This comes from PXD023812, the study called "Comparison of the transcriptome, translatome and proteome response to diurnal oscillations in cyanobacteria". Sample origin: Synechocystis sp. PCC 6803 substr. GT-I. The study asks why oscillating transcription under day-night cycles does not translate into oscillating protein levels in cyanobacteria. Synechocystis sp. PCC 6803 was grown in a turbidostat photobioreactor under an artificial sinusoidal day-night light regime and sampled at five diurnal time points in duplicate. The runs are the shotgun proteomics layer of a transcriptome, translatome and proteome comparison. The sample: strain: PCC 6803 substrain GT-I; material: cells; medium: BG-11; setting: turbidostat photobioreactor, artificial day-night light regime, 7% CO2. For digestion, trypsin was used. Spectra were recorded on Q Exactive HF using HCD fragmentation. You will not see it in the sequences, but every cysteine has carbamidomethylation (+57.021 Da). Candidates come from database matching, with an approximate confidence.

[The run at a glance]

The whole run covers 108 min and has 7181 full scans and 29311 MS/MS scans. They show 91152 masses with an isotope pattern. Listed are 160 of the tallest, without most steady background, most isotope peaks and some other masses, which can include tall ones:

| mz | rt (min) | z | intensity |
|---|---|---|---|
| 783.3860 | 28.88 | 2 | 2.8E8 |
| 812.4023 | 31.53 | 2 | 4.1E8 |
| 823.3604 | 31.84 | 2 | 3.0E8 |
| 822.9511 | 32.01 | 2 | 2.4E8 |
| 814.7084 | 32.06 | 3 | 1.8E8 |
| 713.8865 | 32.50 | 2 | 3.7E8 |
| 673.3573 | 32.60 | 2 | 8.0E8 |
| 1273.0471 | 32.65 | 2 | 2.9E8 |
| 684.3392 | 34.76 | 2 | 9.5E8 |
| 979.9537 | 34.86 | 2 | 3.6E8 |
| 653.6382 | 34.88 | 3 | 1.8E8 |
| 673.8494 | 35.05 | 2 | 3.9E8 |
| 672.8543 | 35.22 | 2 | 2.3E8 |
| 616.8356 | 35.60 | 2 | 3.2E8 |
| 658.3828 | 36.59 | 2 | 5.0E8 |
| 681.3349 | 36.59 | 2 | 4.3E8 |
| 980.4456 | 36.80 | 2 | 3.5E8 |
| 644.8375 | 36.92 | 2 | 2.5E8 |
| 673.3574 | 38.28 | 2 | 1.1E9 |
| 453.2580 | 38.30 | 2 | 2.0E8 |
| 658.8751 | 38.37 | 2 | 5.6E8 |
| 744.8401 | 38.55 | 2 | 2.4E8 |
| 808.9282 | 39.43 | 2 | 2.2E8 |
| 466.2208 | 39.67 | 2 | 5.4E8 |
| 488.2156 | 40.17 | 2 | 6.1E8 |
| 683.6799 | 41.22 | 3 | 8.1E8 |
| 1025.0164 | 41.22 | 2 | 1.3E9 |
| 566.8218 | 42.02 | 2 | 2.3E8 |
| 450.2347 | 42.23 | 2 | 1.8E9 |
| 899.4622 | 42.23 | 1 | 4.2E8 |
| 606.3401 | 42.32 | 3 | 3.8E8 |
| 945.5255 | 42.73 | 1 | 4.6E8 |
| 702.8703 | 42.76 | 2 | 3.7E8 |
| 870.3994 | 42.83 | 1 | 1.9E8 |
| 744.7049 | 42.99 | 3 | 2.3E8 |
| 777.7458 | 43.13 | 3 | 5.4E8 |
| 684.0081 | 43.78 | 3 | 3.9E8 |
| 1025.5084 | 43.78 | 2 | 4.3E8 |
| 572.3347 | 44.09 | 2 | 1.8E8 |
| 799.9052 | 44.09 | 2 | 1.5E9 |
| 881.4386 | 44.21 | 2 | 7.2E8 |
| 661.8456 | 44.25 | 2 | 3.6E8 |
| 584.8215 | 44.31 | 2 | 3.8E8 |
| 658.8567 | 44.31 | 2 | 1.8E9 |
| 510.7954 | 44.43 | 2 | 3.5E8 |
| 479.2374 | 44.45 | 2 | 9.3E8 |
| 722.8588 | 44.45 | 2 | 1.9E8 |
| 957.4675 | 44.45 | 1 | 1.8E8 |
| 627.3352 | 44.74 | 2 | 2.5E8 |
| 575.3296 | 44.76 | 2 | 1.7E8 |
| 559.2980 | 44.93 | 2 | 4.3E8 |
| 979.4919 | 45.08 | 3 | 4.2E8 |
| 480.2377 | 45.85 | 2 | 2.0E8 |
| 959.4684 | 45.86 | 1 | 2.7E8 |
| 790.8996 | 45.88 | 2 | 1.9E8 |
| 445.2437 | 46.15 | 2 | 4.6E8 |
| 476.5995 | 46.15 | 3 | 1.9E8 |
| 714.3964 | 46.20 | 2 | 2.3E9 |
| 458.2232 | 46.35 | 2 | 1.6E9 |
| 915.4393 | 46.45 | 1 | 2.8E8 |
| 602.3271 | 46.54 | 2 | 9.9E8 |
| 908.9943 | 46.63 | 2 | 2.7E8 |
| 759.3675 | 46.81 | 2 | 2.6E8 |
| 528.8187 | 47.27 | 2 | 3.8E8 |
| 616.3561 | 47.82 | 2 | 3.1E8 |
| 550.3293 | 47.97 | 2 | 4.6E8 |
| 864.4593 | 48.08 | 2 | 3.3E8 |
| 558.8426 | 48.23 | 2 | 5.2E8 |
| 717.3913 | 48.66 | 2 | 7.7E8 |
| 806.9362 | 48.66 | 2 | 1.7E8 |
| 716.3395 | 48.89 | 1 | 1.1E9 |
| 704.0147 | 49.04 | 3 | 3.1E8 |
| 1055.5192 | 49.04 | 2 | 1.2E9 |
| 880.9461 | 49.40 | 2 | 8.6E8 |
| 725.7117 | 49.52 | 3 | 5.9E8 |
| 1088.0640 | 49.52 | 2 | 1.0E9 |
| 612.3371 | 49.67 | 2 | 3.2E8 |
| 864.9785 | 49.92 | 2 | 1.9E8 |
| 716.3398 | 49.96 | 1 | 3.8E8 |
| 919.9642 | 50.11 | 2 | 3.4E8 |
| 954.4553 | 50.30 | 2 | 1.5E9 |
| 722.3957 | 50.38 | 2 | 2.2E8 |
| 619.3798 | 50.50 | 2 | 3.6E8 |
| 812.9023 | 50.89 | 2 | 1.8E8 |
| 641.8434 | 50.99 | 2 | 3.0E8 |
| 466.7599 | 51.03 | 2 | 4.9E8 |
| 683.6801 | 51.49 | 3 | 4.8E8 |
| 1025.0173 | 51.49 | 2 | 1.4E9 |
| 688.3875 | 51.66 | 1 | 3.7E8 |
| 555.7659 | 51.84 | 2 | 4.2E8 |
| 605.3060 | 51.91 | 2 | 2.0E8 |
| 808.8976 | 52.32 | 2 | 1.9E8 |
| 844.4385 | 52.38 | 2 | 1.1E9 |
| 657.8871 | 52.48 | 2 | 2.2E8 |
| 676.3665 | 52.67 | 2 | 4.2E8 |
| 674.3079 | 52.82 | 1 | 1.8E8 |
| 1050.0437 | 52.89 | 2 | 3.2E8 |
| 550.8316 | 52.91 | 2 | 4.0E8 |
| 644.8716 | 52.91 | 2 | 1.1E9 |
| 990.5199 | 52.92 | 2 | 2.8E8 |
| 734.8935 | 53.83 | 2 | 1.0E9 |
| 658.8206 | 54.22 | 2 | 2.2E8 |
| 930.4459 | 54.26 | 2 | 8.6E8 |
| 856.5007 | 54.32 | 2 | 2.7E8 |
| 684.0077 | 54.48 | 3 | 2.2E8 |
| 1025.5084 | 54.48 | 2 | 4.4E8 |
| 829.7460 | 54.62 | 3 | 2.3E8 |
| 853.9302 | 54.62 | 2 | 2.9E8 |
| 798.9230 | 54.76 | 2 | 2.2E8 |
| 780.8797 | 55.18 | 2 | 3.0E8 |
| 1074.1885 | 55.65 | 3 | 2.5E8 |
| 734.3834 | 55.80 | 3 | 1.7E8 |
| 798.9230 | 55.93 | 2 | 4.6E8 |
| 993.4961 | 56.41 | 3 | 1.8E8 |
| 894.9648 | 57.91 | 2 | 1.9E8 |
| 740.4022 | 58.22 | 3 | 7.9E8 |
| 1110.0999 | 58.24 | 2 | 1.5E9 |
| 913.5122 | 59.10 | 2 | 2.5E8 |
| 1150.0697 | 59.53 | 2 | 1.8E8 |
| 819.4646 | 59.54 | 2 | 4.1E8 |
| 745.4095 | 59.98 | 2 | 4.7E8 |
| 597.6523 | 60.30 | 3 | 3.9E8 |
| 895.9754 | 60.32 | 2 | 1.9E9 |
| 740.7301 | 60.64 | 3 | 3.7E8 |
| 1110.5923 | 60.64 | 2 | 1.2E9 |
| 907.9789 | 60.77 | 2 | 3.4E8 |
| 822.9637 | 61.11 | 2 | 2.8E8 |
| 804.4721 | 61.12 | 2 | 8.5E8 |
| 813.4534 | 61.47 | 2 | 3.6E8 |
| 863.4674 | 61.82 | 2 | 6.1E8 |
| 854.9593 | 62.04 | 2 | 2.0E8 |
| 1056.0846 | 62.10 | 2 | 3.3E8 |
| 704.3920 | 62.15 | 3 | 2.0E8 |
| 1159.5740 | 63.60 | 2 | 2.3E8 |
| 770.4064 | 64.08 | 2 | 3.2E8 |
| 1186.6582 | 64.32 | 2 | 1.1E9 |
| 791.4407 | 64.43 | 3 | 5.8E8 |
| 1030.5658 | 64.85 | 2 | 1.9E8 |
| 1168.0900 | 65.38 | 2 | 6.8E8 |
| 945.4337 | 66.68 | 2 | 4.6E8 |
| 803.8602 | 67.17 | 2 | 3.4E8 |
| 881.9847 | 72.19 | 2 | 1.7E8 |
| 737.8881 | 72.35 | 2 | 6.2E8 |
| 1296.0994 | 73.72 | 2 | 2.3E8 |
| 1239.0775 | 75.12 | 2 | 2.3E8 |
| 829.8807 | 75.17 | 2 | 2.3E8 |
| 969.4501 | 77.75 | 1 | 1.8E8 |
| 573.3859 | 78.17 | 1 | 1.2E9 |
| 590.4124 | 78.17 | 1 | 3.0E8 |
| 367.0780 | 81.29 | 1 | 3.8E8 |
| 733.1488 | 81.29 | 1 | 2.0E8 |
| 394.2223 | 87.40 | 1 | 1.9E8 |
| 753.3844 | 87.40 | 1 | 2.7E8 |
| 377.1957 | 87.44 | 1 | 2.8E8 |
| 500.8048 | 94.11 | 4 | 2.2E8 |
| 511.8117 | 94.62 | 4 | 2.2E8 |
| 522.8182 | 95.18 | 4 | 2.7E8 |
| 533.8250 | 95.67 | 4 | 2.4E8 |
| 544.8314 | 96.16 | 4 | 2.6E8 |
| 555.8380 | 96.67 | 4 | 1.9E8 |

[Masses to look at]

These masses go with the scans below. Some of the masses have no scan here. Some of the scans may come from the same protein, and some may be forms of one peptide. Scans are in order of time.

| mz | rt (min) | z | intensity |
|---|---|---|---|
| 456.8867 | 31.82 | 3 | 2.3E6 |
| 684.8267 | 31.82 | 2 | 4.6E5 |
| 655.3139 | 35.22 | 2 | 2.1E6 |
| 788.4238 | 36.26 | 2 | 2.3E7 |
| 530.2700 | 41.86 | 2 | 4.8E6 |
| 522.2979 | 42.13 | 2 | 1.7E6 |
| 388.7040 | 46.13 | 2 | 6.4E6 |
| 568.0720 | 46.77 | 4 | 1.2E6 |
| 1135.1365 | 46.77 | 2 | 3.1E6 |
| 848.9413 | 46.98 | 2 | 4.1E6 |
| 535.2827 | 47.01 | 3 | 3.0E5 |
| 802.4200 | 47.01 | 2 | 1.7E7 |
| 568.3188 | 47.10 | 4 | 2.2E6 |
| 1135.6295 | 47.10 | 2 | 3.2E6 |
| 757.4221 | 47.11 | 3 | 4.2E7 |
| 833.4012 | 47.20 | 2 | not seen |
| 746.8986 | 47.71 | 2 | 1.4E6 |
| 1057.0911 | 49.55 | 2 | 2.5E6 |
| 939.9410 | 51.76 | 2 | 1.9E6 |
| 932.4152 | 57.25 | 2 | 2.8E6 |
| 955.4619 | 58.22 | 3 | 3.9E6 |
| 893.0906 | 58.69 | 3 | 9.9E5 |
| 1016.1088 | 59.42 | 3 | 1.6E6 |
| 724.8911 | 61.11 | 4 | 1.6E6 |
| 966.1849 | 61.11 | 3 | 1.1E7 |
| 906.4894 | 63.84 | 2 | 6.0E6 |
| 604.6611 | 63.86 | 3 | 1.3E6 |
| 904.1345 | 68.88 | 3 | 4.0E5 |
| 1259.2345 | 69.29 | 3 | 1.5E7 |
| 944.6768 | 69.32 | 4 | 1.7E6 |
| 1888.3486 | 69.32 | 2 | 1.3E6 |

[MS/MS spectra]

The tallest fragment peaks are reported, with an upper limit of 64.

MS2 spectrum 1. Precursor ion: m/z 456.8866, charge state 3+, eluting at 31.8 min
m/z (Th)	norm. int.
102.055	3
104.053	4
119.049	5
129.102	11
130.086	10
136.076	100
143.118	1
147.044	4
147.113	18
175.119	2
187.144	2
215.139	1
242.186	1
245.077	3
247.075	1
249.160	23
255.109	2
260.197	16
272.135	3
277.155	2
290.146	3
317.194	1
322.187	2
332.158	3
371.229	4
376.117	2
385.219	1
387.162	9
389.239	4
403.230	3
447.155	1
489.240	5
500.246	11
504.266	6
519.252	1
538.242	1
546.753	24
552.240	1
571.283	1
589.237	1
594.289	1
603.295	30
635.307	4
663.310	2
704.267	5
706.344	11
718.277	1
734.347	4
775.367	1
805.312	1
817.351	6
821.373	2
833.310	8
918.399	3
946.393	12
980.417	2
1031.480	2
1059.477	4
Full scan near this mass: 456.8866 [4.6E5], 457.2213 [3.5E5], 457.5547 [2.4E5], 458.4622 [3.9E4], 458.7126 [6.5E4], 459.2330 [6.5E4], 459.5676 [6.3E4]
Rank 1: YLDRN[Deamidated]AMDELK [0.99]
Fragment matches: Imm-E = 102.055 | Imm-M = 104.053 | y(1)-H2O+ = 129.102 | y(1)-NH3+ = 130.086 | Imm-Y = 136.076 | y(1)+ = 147.113 | y(2)-H2O+ = 242.186 | int DE = 245.077 | int MD = 247.075 | a(2)+ = 249.160 | y(2)+ = 260.197 | int DR = 272.135 | b(2)+ = 277.155 | b(5)++ = 332.158 | y(3)-H2O+ = 371.229 | int MDE = 376.117 | int LDR = 385.219 | int DRN[Deamidated] = 387.162 | y(3)+ = 389.239 | int AMDE = 447.155 | y(8)++ = 489.240 | int LDRN[Deamidated] = 500.246 | y(4)+ = 504.266 | y(9)-NH3++ = 538.242 | y(9)++ = 546.753 | y(10)-H2O++ = 594.289 | y(10)++ = 603.295 | y(5)+ = 635.307 | b(5)+ = 663.310 | y(6)+ = 706.344 | b(6)+ = 734.347 | y(7)+ = 821.373 | b(8)+ = 980.417

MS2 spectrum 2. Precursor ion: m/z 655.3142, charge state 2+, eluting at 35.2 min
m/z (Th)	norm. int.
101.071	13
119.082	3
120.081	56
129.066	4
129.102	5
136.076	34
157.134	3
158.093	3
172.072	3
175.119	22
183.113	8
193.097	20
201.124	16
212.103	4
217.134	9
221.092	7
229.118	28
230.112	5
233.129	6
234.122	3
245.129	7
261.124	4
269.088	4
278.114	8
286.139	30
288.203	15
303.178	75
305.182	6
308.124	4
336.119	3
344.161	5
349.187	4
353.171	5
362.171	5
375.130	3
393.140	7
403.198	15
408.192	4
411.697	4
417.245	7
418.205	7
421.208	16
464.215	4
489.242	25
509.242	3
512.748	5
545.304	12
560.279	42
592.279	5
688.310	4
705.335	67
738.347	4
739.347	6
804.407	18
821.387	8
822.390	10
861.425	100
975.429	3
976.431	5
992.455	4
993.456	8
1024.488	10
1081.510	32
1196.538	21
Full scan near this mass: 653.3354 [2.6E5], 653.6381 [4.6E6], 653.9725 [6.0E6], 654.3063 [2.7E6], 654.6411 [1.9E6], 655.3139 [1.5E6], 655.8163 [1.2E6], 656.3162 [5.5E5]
Rank 1: LDGYGVCQELR [0.99]
Fragment matches: Imm-Q = 101.071 | Imm-Y = 136.076 | y(1)-NH3+ = 158.093 | y(1)+ = 175.119 | int GY-CO = 193.097 | a(2)+ = 201.124 | int GY = 221.092 | b(2)+ = 229.118 | int GYG = 278.114 | b(3)+ = 286.139 | y(2)+ = 288.203 | int DGY = 336.119 | y(5)++ = 353.171 | int DGYG = 393.140 | y(3)+ = 417.245 | y(8)++ = 512.748 | y(4)+ = 545.304 | y(5)-NH3+ = 688.310 | y(5)+ = 705.335 | y(6)+ = 804.407 | y(7)+ = 861.425 | y(8)+ = 1024.488 | y(9)+ = 1081.510 | y(10)+ = 1196.538

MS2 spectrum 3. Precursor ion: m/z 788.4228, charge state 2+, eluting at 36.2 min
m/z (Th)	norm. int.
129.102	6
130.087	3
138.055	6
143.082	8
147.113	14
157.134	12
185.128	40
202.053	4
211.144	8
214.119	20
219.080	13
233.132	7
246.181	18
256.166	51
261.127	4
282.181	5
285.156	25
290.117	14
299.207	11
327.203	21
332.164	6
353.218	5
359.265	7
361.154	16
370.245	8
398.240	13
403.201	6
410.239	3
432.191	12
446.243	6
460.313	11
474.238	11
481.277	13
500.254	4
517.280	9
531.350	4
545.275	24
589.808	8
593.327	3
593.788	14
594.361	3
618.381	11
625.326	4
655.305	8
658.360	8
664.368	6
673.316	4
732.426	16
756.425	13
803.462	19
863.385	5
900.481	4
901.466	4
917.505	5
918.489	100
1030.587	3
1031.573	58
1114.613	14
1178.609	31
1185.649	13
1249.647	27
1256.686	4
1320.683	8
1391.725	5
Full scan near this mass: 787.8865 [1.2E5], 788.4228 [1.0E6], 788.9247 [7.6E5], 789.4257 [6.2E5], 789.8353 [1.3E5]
Rank 1: IAAAAM[Oxidation]IN[Deamidated]ANSATIVK [0.99]
Fragment matches: y(1)-H2O+ = 129.102 | y(1)-NH3+ = 130.087 | int AA = 143.082 | y(1)+ = 147.113 | a(2)+ = 157.134 | b(2)+ = 185.128 | int AAA = 214.119 | int AM[Oxidation] = 219.080 | int M[Oxidation]I-CO = 233.132 | y(2)+ = 246.181 | b(3)+ = 256.166 | int M[Oxidation]I = 261.127 | int AAAA = 285.156 | int AAM[Oxidation] = 290.117 | a(4)+ = 299.207 | b(4)+ = 327.203 | int AM[Oxidation]I = 332.164 | y(3)+ = 359.265 | int AAAM[Oxidation] = 361.154 | a(5)+ = 370.245 | b(5)+ = 398.240 | int AAM[Oxidation]I = 403.201 | y(4)+ = 460.313 | b(6)-CH4SO+ = 481.277 | a(6)+ = 517.280 | y(5)+ = 531.350 | b(6)+ = 545.275 | y(11)++ = 589.808 | y(12)-CH4SO++ = 593.327 | b(7)-CH4SO+ = 594.361 | y(6)+ = 618.381 | y(12)++ = 625.326 | b(7)+ = 658.360 | y(7)+ = 732.426 | precursor-CH4SO++ = 756.425 | y(8)+ = 803.462 | y(9)-H2O+ = 900.481 | y(9)-NH3+ = 901.466 | y(9)+ = 918.489 | y(10)+ = 1031.573 | y(11)-CH4SO+ = 1114.613 | y(11)+ = 1178.609 | y(12)-CH4SO+ = 1185.649 | y(12)+ = 1249.647 | y(13)-CH4SO+ = 1256.686 | y(13)+ = 1320.683 | y(14)+ = 1391.725

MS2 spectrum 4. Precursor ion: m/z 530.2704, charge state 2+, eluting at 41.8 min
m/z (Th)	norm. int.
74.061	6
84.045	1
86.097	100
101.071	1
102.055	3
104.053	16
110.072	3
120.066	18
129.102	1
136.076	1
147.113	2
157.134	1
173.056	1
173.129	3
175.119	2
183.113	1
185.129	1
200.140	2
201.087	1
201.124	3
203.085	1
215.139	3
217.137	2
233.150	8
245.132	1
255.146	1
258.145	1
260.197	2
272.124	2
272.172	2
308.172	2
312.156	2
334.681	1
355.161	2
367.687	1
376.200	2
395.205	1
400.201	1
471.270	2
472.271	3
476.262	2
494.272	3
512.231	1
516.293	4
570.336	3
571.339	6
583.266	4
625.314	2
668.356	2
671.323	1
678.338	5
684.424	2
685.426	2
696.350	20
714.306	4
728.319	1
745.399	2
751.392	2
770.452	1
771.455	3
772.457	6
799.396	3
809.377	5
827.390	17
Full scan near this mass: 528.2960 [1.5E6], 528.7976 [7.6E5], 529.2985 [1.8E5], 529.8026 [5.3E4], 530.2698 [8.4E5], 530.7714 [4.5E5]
Rank 1: IGHSVMAMIT [0.99]
Fragment matches: Imm-T = 74.061 | Imm-L/I = 86.097 | y(1)-H2O+ = 102.055 | Imm-M = 104.053 | Imm-H = 110.072 | y(1)+ = 120.066 | int MA = 203.085 | y(2)-H2O+ = 215.139 | int MI-CO = 217.137 | y(2)+ = 233.150 | int MI = 245.132 | b(3)+ = 308.172 | b(4)+ = 395.205 | b(5)-H2O+ = 476.262 | b(5)+ = 494.272 | b(6)+ = 625.314 | a(7)+ = 668.356 | b(7)-H2O+ = 678.338 | b(7)+ = 696.350 | a(8)+ = 799.396 | b(8)-H2O+ = 809.377 | b(8)+ = 827.390

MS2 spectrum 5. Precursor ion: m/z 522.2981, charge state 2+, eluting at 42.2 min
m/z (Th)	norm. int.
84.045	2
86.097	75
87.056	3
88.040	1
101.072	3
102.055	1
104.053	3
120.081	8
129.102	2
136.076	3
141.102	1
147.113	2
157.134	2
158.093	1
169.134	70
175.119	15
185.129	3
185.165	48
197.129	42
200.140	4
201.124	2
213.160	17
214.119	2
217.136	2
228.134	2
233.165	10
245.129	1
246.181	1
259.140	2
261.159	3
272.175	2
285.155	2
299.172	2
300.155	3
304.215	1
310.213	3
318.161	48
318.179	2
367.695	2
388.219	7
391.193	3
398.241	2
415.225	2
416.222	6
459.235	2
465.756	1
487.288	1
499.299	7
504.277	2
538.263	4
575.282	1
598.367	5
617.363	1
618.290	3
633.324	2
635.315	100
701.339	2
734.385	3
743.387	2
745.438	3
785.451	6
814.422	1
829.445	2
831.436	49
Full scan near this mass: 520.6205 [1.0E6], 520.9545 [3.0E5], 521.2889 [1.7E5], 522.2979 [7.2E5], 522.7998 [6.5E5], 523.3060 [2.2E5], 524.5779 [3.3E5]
Rank 1: IVPVPFTDR [0.99]
Fragment matches: Imm-L/I = 86.097 | Imm-D = 88.040 | Imm-F = 120.081 | y(1)-NH3+ = 158.093 | int VP-CO = 169.134 | y(1)+ = 175.119 | a(2)+ = 185.165 | int VP = 197.129 | b(2)+ = 213.160 | int PF-CO = 217.136 | int PF = 245.129 | b(3)+ = 310.213 | y(5)++ = 318.161 | y(6)++ = 367.695 | y(3)+ = 391.193 | y(7)++ = 416.222 | y(8)++ = 465.756 | y(4)+ = 538.263 | y(5)-NH3+ = 618.290 | y(5)+ = 635.315 | y(6)+ = 734.385 | y(7)+ = 831.436

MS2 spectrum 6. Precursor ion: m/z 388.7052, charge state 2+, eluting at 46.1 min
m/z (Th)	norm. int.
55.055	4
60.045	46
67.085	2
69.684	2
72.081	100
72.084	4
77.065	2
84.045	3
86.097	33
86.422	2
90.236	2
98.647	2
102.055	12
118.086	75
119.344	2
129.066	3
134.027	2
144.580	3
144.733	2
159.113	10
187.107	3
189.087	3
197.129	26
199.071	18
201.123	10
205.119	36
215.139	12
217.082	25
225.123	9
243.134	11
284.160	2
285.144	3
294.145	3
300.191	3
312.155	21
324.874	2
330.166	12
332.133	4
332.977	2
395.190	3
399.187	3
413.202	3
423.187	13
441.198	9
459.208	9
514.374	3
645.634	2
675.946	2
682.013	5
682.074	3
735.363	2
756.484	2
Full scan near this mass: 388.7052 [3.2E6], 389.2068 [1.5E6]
Rank 1: ELSELSV [0.98]
Fragment matches: Imm-S = 60.045 | Imm-V = 72.081 | Imm-E-H2O = 84.045 | Imm-L/I = 86.097 | a(1)+ = 102.055 | y(1)+ = 118.086 | y(2)-H2O+ = 187.107 | int SE-CO = 189.087 | int SE-H2O = 199.071 | int LS = 201.123 | y(2)+ = 205.119 | a(2)+ = 215.139 | int SE = 217.082 | b(2)-H2O+ = 225.123 | b(2)+ = 243.134 | y(3)-H2O+ = 300.191 | b(3)-H2O+ = 312.155 | b(3)+ = 330.166 | b(4)-H2O+ = 441.198 | b(4)+ = 459.208

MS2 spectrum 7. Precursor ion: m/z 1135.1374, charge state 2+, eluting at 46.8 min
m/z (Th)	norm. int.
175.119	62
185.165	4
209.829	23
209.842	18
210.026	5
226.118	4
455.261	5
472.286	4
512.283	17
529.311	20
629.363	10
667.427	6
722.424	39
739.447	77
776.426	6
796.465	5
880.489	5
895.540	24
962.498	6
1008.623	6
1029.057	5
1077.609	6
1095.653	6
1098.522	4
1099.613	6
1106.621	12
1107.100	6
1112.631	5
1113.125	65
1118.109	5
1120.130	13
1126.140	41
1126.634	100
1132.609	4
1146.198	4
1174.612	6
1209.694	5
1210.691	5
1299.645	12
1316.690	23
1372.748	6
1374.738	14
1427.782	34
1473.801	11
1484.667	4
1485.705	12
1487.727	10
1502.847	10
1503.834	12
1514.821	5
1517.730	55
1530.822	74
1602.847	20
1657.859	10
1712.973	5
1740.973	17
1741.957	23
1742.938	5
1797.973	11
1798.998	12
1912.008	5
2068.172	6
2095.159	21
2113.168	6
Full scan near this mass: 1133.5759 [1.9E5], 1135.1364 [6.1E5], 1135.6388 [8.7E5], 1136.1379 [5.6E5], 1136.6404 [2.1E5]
Rank 1: VLQGLRETYNSLGVPIGPTVR [0.99]
Fragment matches: y(1)+ = 175.119 | a(2)+ = 185.165 | y(4)-NH3+ = 455.261 | y(4)+ = 472.286 | y(5)-NH3+ = 512.283 | y(5)+ = 529.311 | b(6)+ = 667.427 | y(7)-NH3+ = 722.424 | y(7)+ = 739.447 | b(7)+ = 796.465 | b(8)-NH3+ = 880.489 | y(9)+ = 895.540 | y(10)+ = 1008.623 | y(19)++ = 1029.057 | y(11)+ = 1095.653 | precursor-H2O++ = 1126.140 | precursor-NH3++ = 1126.634 | b(10)+ = 1174.612 | y(12)+ = 1209.694 | y(12)+ iso1 = 1210.691 | y(13)+ = 1372.748 | b(12)+ = 1374.738 | y(14)+ = 1473.801 | b(14)+ = 1530.822 | y(15)+ = 1602.847 | a(16)+ = 1712.973 | b(16)+ = 1740.973 | b(17)+ = 1797.973 | y(18)-NH3+ = 1912.008 | b(20)+ = 2095.159

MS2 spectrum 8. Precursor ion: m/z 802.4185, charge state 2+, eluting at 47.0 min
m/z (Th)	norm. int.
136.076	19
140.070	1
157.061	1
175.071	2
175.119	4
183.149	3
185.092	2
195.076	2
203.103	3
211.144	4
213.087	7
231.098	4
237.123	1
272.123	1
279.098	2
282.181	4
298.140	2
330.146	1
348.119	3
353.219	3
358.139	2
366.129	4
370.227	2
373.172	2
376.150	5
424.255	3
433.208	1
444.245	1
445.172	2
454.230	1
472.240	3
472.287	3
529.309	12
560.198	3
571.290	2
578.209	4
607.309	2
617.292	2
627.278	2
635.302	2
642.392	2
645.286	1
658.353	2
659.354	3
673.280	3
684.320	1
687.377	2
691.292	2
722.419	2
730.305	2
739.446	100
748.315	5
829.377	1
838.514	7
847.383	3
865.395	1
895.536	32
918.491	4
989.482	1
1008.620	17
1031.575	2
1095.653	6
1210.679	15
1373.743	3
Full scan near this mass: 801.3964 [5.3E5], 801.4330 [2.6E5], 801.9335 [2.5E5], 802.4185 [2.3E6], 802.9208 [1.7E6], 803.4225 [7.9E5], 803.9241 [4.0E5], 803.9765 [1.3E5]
Relative to scan 7, the neutral mass is about 665.44 Da lighter. The peaks in common include that scan's y(1)+, y(4)+, y(5)+, y(7)+, y(9)+, y(10)+ and y(11)+. Shifted by that mass: scan 7's b(14)+ to 865.395 (b(8)+ here).
Rank 1: ETYN[Deamidated]SLGVPIGPTVR [0.99]
Fragment matches: Imm-Y = 136.076 | y(1)+ = 175.119 | int PI-CO = 183.149 | a(2)+ = 203.103 | int PI = 211.144 | b(2)-H2O+ = 213.087 | b(2)+ = 231.098 | int YN[Deamidated] = 279.098 | int YN[Deamidated]S-H2O = 348.119 | int YN[Deamidated]S = 366.129 | y(7)++ = 370.227 | int N[Deamidated]SLG = 373.172 | b(3)-H2O+ = 376.150 | y(4)+ = 472.287 | y(5)+ = 529.309 | b(5)-H2O+ = 578.209 | y(6)+ = 642.392 | y(13)++ = 687.377 | b(6)-H2O+ = 691.292 | y(7)-NH3+ = 722.419 | y(7)+ = 739.446 | b(7)-H2O+ = 748.315 | y(8)+ = 838.514 | b(8)-H2O+ = 847.383 | b(8)+ = 865.395 | y(9)+ = 895.536 | y(10)+ = 1008.620 | y(11)+ = 1095.653 | y(12)+ = 1210.679 | y(13)+ = 1373.743

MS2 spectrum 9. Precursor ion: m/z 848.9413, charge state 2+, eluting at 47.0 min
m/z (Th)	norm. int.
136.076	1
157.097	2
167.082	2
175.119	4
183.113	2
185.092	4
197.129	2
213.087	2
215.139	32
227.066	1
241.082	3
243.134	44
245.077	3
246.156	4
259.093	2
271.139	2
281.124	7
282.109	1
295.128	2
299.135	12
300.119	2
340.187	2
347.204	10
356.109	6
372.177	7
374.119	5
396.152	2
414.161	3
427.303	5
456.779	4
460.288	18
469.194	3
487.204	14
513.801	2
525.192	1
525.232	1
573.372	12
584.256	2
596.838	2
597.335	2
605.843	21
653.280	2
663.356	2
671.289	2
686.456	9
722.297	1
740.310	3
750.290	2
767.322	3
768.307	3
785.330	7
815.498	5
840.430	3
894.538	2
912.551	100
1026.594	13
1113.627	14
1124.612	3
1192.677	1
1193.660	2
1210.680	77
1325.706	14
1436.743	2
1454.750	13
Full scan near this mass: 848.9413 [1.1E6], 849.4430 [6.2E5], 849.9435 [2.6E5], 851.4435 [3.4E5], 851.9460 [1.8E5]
Rank 1: LEEDPSNPELILTAR [0.99]
Fragment matches: int PS-CO = 157.097 | int PS-H2O = 167.082 | y(1)+ = 175.119 | int PS = 185.092 | int DP = 213.087 | a(2)+ = 215.139 | int ED-H2O = 227.066 | int EE-H2O = 241.082 | b(2)+ = 243.134 | int ED = 245.077 | y(2)+ = 246.156 | int EE = 259.093 | int PSN-H2O = 281.124 | int DPS-H2O = 282.109 | int PSN = 299.135 | int DPS = 300.119 | int PEL = 340.187 | y(3)+ = 347.204 | int EED-H2O = 356.109 | b(3)+ = 372.177 | int EED = 374.119 | int DPSN = 414.161 | y(8)++ = 456.779 | y(4)+ = 460.288 | b(4)-H2O+ = 469.194 | b(4)+ = 487.204 | y(9)++ = 513.801 | int PSNPE = 525.232 | y(5)+ = 573.372 | b(5)+ = 584.256 | y(11)-H2O++ = 596.838 | y(11)-NH3++ = 597.335 | y(11)++ = 605.843 | b(6)-H2O+ = 653.280 | y(12)++ = 663.356 | b(6)+ = 671.289 | y(6)+ = 686.456 | b(7)-H2O+ = 767.322 | b(7)-NH3+ = 768.307 | b(7)+ = 785.330 | y(7)+ = 815.498 | precursor-NH3++ = 840.430 | y(8)-H2O+ = 894.538 | y(8)+ = 912.551 | y(9)+ = 1026.594 | y(10)+ = 1113.627 | y(11)-H2O+ = 1192.677 | y(11)-NH3+ = 1193.660 | y(11)+ = 1210.680 | y(12)+ = 1325.706 | y(13)-H2O+ = 1436.743 | y(13)+ = 1454.750

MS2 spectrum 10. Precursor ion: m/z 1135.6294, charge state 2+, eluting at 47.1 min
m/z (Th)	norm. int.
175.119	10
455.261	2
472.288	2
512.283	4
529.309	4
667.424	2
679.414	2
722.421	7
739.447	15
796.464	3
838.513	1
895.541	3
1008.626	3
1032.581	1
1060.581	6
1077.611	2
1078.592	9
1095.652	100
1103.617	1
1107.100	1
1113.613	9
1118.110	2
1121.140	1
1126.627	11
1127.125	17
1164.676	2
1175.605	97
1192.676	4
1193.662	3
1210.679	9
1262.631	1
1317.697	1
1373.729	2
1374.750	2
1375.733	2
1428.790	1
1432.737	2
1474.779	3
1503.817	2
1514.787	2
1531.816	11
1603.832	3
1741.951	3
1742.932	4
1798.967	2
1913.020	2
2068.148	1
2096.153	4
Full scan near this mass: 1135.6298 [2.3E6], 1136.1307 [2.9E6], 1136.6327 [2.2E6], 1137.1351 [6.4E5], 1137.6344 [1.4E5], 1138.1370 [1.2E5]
Relative to scan 7, this peptide measures about 0.98 Da heavier. Shared peaks include scan 7's b(7)+, y(1)+, y(4)+, y(5)+, y(7)+, y(9)+, y(10)+ and y(11)+. Shifted by that mass: that scan's b(10)+ to 1175.605, b(12)+ to 1375.733, b(14)+ to 1531.816, b(16)+ to 1741.951, b(17)+ to 1798.967.
Rank 1: VLQGLRETYN[Deamidated]SLGVPIGPTVR [0.99]
Fragment matches: y(1)+ = 175.119 | y(4)-NH3+ = 455.261 | y(4)+ = 472.288 | y(5)-NH3+ = 512.283 | y(5)+ = 529.309 | b(6)+ = 667.424 | y(7)-NH3+ = 722.421 | y(7)+ = 739.447 | b(7)+ = 796.464 | y(8)+ = 838.513 | y(9)+ = 895.541 | y(10)+ = 1008.626 | a(9)+ = 1032.581 | b(9)+ = 1060.581 | y(11)+ = 1095.652 | precursor-H2O++ = 1126.627 | precursor-NH3++ = 1127.125 | b(10)+ = 1175.605 | y(12)-H2O+ = 1192.676 | y(12)-NH3+ = 1193.662 | y(12)+ = 1210.679 | b(11)+ = 1262.631 | y(13)+ = 1373.729 | b(12)+ = 1375.733 | b(13)+ = 1432.737 | y(14)+ = 1474.779 | a(14)+ = 1503.817 | b(14)-NH3+ = 1514.787 | b(14)+ = 1531.816 | y(15)+ = 1603.832 | b(16)+ = 1741.951 | b(17)+ = 1798.967 | y(18)-NH3+ = 1913.020 | a(20)+ = 2068.148 | b(20)+ = 2096.153

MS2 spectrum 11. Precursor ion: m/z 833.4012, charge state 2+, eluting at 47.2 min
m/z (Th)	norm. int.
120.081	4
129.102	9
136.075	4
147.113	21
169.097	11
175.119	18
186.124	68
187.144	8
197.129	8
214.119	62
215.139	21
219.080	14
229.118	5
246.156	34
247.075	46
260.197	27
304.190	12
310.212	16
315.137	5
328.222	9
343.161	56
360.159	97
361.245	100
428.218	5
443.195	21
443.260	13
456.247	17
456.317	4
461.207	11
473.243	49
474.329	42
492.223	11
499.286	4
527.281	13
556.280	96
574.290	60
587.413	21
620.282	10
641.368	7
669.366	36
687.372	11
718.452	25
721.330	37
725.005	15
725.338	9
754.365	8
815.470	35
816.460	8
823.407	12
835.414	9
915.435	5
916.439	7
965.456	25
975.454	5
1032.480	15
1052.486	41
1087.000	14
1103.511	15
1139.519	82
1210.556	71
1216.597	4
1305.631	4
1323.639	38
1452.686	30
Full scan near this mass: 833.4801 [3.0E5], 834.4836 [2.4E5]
Rank 1: NVELASSMITQMDAR [0.99]
Fragment matches: y(1)+ = 175.119 | a(2)+ = 186.124 | b(2)+ = 214.119 | y(2)+ = 246.156 | b(3)+ = 343.161 | b(4)+ = 456.247 | y(4)+ = 492.223 | a(5)+ = 499.286 | b(5)+ = 527.281 | y(5)+ = 620.282 | y(6)+ = 721.330 | y(8)+ = 965.456 | y(9)+ = 1052.486 | y(10)+ = 1139.519 | y(11)+ = 1210.556 | y(12)+ = 1323.639 | y(13)+ = 1452.686

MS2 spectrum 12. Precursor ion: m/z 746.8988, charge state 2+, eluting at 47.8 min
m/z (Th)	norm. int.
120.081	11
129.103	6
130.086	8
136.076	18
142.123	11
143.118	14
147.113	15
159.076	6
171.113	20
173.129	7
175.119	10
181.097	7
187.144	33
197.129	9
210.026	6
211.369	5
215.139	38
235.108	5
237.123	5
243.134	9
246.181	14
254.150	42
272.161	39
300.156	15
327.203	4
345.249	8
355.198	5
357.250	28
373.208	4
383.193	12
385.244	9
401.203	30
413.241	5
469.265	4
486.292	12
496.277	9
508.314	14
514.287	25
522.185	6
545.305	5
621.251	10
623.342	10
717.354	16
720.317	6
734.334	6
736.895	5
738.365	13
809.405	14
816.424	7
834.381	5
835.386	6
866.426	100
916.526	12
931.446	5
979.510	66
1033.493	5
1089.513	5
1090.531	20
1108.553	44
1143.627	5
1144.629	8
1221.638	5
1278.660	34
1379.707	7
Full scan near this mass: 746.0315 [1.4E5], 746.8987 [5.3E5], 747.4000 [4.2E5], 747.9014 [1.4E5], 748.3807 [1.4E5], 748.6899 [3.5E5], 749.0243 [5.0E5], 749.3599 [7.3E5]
Rank 1: ITGLELGADDYVVK [0.99]
Fragment matches: y(1)-H2O+ = 129.103 | y(1)-NH3+ = 130.086 | Imm-Y = 136.076 | int GL-CO = 143.118 | y(1)+ = 147.113 | int TG = 159.076 | int GL = 171.113 | a(2)+ = 187.144 | b(2)-H2O+ = 197.129 | b(2)+ = 215.139 | int LE = 243.134 | y(2)+ = 246.181 | b(3)-H2O+ = 254.150 | b(3)+ = 272.161 | int GLE = 300.156 | y(3)+ = 345.249 | a(4)+ = 357.250 | b(4)+ = 385.244 | int TGLE = 401.203 | int GLEL = 413.241 | a(5)+ = 486.292 | b(5)-H2O+ = 496.277 | y(4)+ = 508.314 | b(5)+ = 514.287 | y(5)+ = 623.342 | y(6)+ = 738.365 | y(7)+ = 809.405 | y(8)+ = 866.426 | y(9)+ = 979.510 | y(10)+ = 1108.553 | y(11)+ = 1221.638 | y(12)+ = 1278.660 | y(13)+ = 1379.707

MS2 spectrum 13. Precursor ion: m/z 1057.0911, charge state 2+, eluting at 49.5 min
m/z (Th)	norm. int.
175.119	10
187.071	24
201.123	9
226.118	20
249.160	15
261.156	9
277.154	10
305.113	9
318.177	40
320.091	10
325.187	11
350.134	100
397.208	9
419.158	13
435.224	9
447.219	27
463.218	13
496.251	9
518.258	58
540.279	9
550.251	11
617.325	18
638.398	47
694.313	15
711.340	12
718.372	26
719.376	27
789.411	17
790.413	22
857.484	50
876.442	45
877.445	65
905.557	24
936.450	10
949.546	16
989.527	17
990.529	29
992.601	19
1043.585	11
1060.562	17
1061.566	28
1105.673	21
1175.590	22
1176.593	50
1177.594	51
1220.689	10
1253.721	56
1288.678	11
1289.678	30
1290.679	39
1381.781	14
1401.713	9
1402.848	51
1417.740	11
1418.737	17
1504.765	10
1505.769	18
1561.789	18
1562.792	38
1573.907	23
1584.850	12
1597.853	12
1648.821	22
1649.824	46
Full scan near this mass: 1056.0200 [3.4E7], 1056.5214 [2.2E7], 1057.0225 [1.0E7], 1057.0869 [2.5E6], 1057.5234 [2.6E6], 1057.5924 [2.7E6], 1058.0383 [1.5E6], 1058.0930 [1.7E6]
Rank 1: GASPQVGNPSILSPAVPVAPVR [0.90]
Fragment matches: y(1)+ = 175.119 | b(6)+ = 540.279 | y(6)+ = 638.398 | b(8)-NH3+ = 694.313 | b(8)+ = 711.340 | y(9)+ = 905.557 | y(19)++ = 949.546 | y(11)+ = 1105.673 | y(14)+ = 1402.848 | y(16)+ = 1573.907
Probably mixed in: GEYLSGSQLDALSATVAEGNK, charge 2, m/z 1055.52; its peaks: b(2)+ = 187.071 | y(2)+ = 261.156 | y(3)+ = 318.177 | b(3)+ = 350.134 | y(4)+ = 447.219 | b(4)+ = 463.218 | y(5)+ = 518.258 | b(5)+ = 550.251 | y(6)+ = 617.325 | y(7)+ = 718.372 | y(8)+ = 789.411 | y(9)+ = 876.442 | y(10)+ = 989.527 | y(11)+ = 1060.562 | y(12)+ = 1175.590 | y(13)+ = 1288.678

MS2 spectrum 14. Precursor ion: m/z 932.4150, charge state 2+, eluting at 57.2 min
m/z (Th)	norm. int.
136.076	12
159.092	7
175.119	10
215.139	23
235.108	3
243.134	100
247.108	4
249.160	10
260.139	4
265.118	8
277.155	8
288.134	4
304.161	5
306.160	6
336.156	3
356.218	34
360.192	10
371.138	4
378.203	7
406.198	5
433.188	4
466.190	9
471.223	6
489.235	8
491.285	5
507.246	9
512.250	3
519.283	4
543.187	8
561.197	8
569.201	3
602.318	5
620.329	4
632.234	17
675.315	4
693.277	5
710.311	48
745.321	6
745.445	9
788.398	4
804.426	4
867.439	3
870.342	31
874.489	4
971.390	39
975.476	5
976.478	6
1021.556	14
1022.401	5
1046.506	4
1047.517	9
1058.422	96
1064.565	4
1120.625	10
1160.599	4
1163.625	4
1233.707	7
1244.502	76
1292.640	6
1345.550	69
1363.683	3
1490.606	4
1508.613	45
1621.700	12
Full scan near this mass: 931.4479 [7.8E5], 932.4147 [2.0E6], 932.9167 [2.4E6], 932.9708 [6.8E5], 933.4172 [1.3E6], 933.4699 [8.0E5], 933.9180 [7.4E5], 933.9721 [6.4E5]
Rank 1: IEIYTWSTCPFCMR [0.99]
Fragment matches: Imm-Y = 136.076 | Imm-W = 159.092 | y(1)+ = 175.119 | a(2)+ = 215.139 | b(2)+ = 243.134 | int YT-H2O = 247.108 | int IY-CO = 249.160 | int TW-CO = 260.139 | int YT = 265.118 | int IY = 277.155 | int TW = 288.134 | y(2)+ = 306.160 | b(3)+ = 356.218 | int IYT-H2O = 360.192 | int IYT = 378.203 | int EIY = 406.198 | y(3)+ = 466.190 | a(4)+ = 491.285 | int EIYT = 507.246 | b(4)+ = 519.283 | b(5)-H2O+ = 602.318 | b(5)+ = 620.329 | y(5)+ = 710.311 | b(6)-H2O+ = 788.398 | y(6)+ = 870.342 | y(7)+ = 971.390 | b(8)-H2O+ = 976.478 | y(8)+ = 1058.422 | y(9)+ = 1244.502 | y(10)+ = 1345.550 | y(11)-H2O+ = 1490.606 | y(11)+ = 1508.613 | y(12)+ = 1621.700

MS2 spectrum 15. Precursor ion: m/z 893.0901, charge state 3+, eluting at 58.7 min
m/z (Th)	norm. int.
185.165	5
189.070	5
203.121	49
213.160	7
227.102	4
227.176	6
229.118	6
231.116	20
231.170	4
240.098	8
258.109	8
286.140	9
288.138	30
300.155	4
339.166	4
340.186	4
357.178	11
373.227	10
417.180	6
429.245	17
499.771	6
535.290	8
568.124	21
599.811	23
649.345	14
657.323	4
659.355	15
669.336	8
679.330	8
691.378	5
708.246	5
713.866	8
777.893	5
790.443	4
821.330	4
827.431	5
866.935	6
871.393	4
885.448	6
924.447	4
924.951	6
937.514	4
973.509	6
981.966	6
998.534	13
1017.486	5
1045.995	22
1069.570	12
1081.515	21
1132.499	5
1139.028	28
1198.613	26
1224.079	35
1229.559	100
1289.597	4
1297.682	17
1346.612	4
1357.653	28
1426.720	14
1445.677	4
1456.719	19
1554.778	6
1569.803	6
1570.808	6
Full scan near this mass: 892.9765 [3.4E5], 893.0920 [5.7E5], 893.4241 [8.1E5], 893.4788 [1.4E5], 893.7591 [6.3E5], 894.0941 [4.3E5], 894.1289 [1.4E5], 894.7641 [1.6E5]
Rank 1: VMGLDAGADDYIVKPFNSDEFFAR [0.99]
Fragment matches: int IV-CO = 185.165 | int MG = 189.070 | a(2)+ = 203.121 | int IV = 213.160 | int LD = 229.118 | b(2)+ = 231.116 | int GLD = 286.140 | b(3)+ = 288.138 | int LDA = 300.155 | int GLDA = 357.178 | int MGLD = 417.180 | y(5)+ = 669.336 | y(11)++ = 679.330 | y(14)++ = 866.935 | y(7)+ = 871.393 | y(15)++ = 924.447 | y(15)++ iso1 = 924.951 | y(16)++ = 981.966 | y(17)++ = 1017.486 | y(18)++ = 1045.995 | y(19)++ = 1081.515 | y(9)+ = 1132.499 | y(20)++ = 1139.028 | y(22)++ = 1224.079 | y(10)+ = 1229.559 | y(23)++ = 1289.597 | y(11)+ = 1357.653 | y(12)+ = 1456.719 | y(13)+ = 1569.803 | y(13)+ iso1 = 1570.808

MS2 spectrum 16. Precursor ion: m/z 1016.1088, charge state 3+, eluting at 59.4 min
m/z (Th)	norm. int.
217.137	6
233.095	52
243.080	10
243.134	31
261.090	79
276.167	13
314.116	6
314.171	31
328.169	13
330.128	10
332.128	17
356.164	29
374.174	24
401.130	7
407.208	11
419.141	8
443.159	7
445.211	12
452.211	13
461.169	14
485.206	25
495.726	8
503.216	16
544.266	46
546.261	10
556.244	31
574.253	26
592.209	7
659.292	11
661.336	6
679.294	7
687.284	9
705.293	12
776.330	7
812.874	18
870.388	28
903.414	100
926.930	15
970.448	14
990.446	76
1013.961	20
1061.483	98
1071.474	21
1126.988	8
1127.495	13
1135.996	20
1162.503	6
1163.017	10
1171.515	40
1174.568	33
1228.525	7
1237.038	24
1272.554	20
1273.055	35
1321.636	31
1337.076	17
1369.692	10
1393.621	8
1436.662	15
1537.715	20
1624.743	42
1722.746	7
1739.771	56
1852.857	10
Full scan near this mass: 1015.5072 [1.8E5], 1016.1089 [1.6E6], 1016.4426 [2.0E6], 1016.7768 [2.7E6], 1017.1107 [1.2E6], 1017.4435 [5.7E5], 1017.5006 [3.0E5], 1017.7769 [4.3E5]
Rank 1: EMIEAMAEDSSLN[Deamidated]STDFIASPFDHMTR [0.99]
Fragment matches: a(2)+ = 233.095 | b(2)-H2O+ = 243.080 | int IE = 243.134 | b(2)+ = 261.090 | y(2)+ = 276.167 | int EAM-H2O = 314.116 | int IEA = 314.171 | int EAM = 332.128 | b(3)-H2O+ = 356.164 | b(3)+ = 374.174 | y(3)+ = 407.208 | int EDSS = 419.141 | int MIEA = 445.211 | y(7)++ = 452.211 | b(4)-H2O+ = 485.206 | y(8)++ = 495.726 | b(4)+ = 503.216 | y(4)+ = 544.266 | a(5)+ = 546.261 | b(5)-H2O+ = 556.244 | b(5)+ = 574.253 | y(5)+ = 659.292 | b(6)-H2O+ = 687.284 | b(6)+ = 705.293 | b(7)+ = 776.330 | y(14)++ = 812.874 | y(15)++ = 870.388 | y(7)+ = 903.414 | y(16)++ = 926.930 | y(17)++ = 970.448 | y(8)+ = 990.446 | y(18)++ = 1013.961 | y(9)+ = 1061.483 | y(19)++ = 1071.474 | y(20)-H2O++ = 1126.988 | y(20)-H2O++ iso1 = 1127.495 | y(20)++ = 1135.996 | y(21)-H2O++ = 1162.503 | y(21)++ = 1171.515 | y(10)+ = 1174.568 | y(22)-NH3++ = 1228.525 | y(22)++ = 1237.038 | y(23)++ = 1272.554 | y(23)++ iso1 = 1273.055 | y(11)+ = 1321.636 | y(24)++ = 1337.076 | y(25)++ = 1393.621 | y(12)+ = 1436.662 | y(13)+ = 1537.715 | y(14)+ = 1624.743 | y(15)-NH3+ = 1722.746 | y(15)+ = 1739.771 | y(16)+ = 1852.857

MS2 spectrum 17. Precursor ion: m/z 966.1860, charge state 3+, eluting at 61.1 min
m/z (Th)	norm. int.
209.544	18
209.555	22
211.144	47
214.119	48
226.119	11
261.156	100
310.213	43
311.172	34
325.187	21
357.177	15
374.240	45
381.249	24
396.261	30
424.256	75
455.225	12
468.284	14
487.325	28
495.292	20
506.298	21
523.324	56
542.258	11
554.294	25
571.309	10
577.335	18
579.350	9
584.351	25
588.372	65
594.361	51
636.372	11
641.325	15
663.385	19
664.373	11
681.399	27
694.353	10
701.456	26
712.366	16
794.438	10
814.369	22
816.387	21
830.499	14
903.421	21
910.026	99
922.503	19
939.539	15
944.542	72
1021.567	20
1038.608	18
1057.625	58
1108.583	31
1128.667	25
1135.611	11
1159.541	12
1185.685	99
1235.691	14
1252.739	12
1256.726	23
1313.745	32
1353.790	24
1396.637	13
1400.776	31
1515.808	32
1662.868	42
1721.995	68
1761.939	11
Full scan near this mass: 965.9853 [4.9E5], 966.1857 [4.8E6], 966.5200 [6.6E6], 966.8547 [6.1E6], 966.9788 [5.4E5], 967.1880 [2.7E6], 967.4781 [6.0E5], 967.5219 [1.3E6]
Rank 1: VNPIVASPAGTQVFDSGAGAINEITLINK [0.99]
Fragment matches: b(2)+ = 214.119 | int PAG = 226.119 | y(2)+ = 261.156 | int PIV = 310.213 | b(3)+ = 311.172 | int NPI = 325.187 | int INE = 357.177 | y(3)+ = 374.240 | int PIVA = 381.249 | a(4)+ = 396.261 | b(4)+ = 424.256 | int PAGTQ = 455.225 | int PIVAS = 468.284 | y(4)+ = 487.325 | b(5)-NH3+ = 506.298 | b(5)+ = 523.324 | int PAGTQV = 554.294 | b(6)-NH3+ = 577.335 | y(5)+ = 588.372 | b(6)+ = 594.361 | b(7)-H2O+ = 663.385 | b(7)-NH3+ = 664.373 | b(7)+ = 681.399 | y(6)+ = 701.456 | y(7)+ = 830.499 | y(8)+ = 944.542 | y(9)+ = 1057.625 | y(22)++ = 1108.583 | y(10)+ = 1128.667 | b(12)+ = 1135.611 | y(11)+ = 1185.685 | y(12)+ = 1256.726 | y(13)+ = 1313.745 | y(14)+ = 1400.776 | y(15)+ = 1515.808 | y(16)+ = 1662.868 | y(17)+ = 1761.939
Probably mixed in: LPPGTITTLVQNIPQLAR, charge 2, m/z 966.57; its peaks: b(2)+ = 211.144 | b(6)+ = 579.350 | y(5)+ = 584.351 | y(8)+ = 939.539 | y(9)+ = 1038.608 | y(11)+ = 1252.739 | y(12)+ = 1353.790 | y(16)+ = 1721.995

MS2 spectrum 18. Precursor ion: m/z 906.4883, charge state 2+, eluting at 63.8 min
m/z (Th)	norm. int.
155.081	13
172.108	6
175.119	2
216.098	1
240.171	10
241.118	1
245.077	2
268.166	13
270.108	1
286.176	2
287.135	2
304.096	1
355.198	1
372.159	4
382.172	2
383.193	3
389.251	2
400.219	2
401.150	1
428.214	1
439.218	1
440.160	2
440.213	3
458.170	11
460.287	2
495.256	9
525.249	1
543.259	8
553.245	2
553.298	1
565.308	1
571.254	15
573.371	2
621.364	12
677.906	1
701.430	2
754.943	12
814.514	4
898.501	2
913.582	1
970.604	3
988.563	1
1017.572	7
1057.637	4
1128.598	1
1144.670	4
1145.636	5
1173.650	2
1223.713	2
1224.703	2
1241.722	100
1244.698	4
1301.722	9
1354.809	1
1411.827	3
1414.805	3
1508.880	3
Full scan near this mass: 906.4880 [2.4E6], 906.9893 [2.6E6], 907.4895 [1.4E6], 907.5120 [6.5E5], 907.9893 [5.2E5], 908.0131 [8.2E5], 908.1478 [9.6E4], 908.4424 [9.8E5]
Rank 1: N[Deamidated]GMPGIPSSGVLQIATIR [0.98]
Fragment matches: int PG = 155.081 | y(1)+ = 175.119 | int PGI = 268.166 | int IAT = 286.176 | b(3)+ = 304.096 | int GIPS = 355.198 | y(3)+ = 389.251 | b(4)+ = 401.150 | int PSSGV = 428.214 | b(5)-H2O+ = 440.160 | b(5)+ = 458.170 | y(4)+ = 460.287 | a(6)+ = 543.259 | b(6)-H2O+ = 553.245 | b(6)+ = 571.254 | y(5)+ = 573.371 | y(12)++ = 621.364 | y(13)++ = 677.906 | y(6)+ = 701.430 | y(15)++ = 754.943 | y(7)+ = 814.514 | y(8)+ = 913.582 | y(9)+ = 970.604 | y(10)+ = 1057.637 | y(11)+ = 1144.670 | y(12)-H2O+ = 1223.713 | y(12)-NH3+ = 1224.703 | y(12)+ = 1241.722 | y(13)+ = 1354.809 | y(14)+ = 1411.827 | y(15)+ = 1508.880

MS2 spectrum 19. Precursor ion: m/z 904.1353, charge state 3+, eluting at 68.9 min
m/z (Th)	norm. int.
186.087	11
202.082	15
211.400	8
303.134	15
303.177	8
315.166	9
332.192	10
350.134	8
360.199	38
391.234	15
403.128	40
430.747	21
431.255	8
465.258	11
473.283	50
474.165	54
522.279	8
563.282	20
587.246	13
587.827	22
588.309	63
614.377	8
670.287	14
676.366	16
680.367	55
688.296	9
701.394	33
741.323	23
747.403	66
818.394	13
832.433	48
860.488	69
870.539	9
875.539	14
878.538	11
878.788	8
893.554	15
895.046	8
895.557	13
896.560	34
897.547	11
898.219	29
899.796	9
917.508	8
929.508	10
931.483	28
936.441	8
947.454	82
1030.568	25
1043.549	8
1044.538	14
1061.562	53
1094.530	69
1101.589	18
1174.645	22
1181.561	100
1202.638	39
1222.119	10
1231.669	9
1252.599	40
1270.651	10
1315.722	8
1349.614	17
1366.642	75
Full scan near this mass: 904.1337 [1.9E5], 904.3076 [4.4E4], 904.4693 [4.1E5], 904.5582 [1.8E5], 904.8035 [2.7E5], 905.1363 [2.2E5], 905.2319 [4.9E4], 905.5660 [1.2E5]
Rank 1: AVPPPVGDLAISNINASFDMIDLGQR [0.99]
Fragment matches: int NA = 186.087 | int SN = 202.082 | y(2)+ = 303.177 | int ISN = 315.166 | int SFD = 350.134 | y(3)+ = 360.199 | int VPPP = 391.234 | y(4)+ = 473.283 | int PPPVGD = 563.282 | y(5)+ = 588.309 | y(6)+ = 701.394 | y(7)+ = 832.433 | b(10)+ = 917.508 | y(8)+ = 947.454 | y(9)+ = 1094.530 | y(10)+ = 1181.561 | y(23)++ = 1222.119 | b(13)+ = 1231.669 | y(11)+ = 1252.599 | y(24)++ = 1270.651 | y(12)-NH3+ = 1349.614 | y(12)+ = 1366.642

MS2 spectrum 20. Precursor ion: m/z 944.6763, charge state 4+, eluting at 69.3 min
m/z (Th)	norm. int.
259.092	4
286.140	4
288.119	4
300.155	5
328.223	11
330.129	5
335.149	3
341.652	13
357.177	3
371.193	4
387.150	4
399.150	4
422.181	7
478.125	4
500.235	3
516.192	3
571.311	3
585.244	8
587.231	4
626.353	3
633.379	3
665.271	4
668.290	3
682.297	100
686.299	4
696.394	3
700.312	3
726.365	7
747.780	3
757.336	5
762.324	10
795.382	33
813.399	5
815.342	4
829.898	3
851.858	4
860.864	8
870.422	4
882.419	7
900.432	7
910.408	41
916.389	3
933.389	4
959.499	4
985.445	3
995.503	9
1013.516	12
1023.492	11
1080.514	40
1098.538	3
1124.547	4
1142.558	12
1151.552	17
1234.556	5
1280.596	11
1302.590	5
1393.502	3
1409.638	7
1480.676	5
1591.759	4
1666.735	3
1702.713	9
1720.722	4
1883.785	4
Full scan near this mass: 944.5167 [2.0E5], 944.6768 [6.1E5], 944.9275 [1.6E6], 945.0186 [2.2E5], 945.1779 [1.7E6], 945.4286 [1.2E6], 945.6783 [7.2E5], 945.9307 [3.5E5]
Rank 1: LITPDGESSIECSDDTYILDAAEEAGLDLPYSCR [0.99]
Fragment matches: int EE = 259.092 | int GLD = 286.140 | int LDA = 300.155 | b(3)+ = 328.223 | int AEE = 330.129 | y(2)+ = 335.149 | y(5)++ = 341.652 | int AGLD = 357.177 | int LDAA = 371.193 | int DAAE = 387.150 | int PDGE = 399.150 | y(3)+ = 422.181 | int CSDD = 478.125 | y(4)+ = 585.244 | y(5)-NH3+ = 665.271 | y(5)+ = 682.297 | b(7)+ = 726.365 | y(6)+ = 795.382 | b(8)+ = 813.399 | b(9)-H2O+ = 882.419 | b(9)+ = 900.432 | y(7)+ = 910.408 | b(10)-H2O+ = 995.503 | b(10)+ = 1013.516 | y(8)+ = 1023.492 | y(9)+ = 1080.514 | b(11)-H2O+ = 1124.547 | b(11)+ = 1142.558 | y(10)+ = 1151.552 | y(11)+ = 1280.596 | b(12)+ = 1302.590 | y(12)+ = 1409.638 | y(13)+ = 1480.676 | y(15)+ = 1666.735 | b(16)-H2O+ = 1702.713 | b(16)+ = 1720.722 | b(17)+ = 1883.785

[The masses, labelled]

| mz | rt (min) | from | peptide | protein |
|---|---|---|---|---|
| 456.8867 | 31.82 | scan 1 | YLDRN[Deamidated]AMDELK | apcF |
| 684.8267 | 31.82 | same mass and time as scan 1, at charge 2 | YLDRN[Deamidated]AMDELK | apcF |
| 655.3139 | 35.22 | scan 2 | LDGYGVCQELR | Probable transcriptional regulator ycf27 (P74314) |
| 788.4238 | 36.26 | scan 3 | IAAAAM[Oxidation]IN[Deamidated]ANSATIVK | apcF |
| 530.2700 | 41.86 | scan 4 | IGHSVMAMIT | Sll1130 protein (P73488) |
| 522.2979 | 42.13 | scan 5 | IVPVPFTDR | Sll1130 protein (P73488) |
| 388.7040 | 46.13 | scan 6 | ELSELSV | apcF |
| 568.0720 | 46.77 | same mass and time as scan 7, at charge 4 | VLQGLRETYNSLGVPIGPTVR | apcF |
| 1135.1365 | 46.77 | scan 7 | VLQGLRETYNSLGVPIGPTVR | apcF |
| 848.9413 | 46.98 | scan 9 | LEEDPSNPELILTAR | Probable transcriptional regulator ycf27 (P74314) |
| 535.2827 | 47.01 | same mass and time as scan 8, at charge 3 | ETYN[Deamidated]SLGVPIGPTVR | apcF |
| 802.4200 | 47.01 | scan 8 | ETYN[Deamidated]SLGVPIGPTVR | apcF |
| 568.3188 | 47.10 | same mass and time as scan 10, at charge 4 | VLQGLRETYN[Deamidated]SLGVPIGPTVR | apcF |
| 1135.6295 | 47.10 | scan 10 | VLQGLRETYN[Deamidated]SLGVPIGPTVR | apcF |
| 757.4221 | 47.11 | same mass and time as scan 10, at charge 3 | VLQGLRETYN[Deamidated]SLGVPIGPTVR | apcF |
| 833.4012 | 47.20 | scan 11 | NVELASSMITQMDAR | gspD |
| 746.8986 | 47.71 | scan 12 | ITGLELGADDYVVK | Probable transcriptional regulator ycf27 (P74314) |
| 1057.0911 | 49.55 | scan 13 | GASPQVGNPSILSPAVPVAPVR | gspD |
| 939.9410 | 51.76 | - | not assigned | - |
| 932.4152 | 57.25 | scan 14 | IEIYTWSTCPFCMR | ssr2061 |
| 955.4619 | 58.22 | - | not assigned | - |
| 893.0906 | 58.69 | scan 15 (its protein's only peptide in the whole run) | VMGLDAGADDYIVKPFNSDEFFAR | OmpR subfamily (Q55733) (rests on one peptide) |
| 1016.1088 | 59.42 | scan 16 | EMIEAMAEDSSLN[Deamidated]STDFIASPFDHMTR | apcF |
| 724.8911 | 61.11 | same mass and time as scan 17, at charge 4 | VNPIVASPAGTQVFDSGAGAINEITLINK | gspD |
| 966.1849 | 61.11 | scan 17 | VNPIVASPAGTQVFDSGAGAINEITLINK | gspD |
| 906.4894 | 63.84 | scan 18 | N[Deamidated]GMPGIPSSGVLQIATIR | Probable transcriptional regulator ycf27 (P74314) |
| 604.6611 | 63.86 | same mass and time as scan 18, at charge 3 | N[Deamidated]GMPGIPSSGVLQIATIR | Probable transcriptional regulator ycf27 (P74314) |
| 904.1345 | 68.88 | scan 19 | AVPPPVGDLAISNINASFDMIDLGQR | gspD |
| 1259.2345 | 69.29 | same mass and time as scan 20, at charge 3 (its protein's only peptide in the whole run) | LITPDGESSIECSDDTYILDAAEEAGLDLPYSCR | petF (rests on one peptide) |
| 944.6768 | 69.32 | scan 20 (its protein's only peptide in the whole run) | LITPDGESSIECSDDTYILDAAEEAGLDLPYSCR | petF (rests on one peptide) |
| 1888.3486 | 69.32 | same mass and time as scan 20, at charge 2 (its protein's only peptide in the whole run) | LITPDGESSIECSDDTYILDAAEEAGLDLPYSCR | petF (rests on one peptide) |

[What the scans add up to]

- Scans 1, 3, 6, 7, 8, 10 and 16: 6 peptides of Allophycocyanin subunit beta-18 (apcF, P74551). These scans cover residues 18-28, 38-53, 109-129 and 136-169 of its 169 residues.
- Scans 2, 9, 12 and 18: 4 peptides of Probable transcriptional regulator ycf27 (slr0947, P74314). These scans cover residues 53-63, 83-96, 117-134 and 204-218 of its 234 residues.
- Scans 4 and 5: 2 peptides of Sll1130 protein (sll1130, P73488). These scans cover residues 12-20 and 41-50 of its 115 residues.
- Scans 11, 13, 17 and 19: 4 peptides of General secretion pathway protein D (gspD, P74189). These scans cover residues 162-183, 186-211, 408-422 and 657-685 of its 785 residues.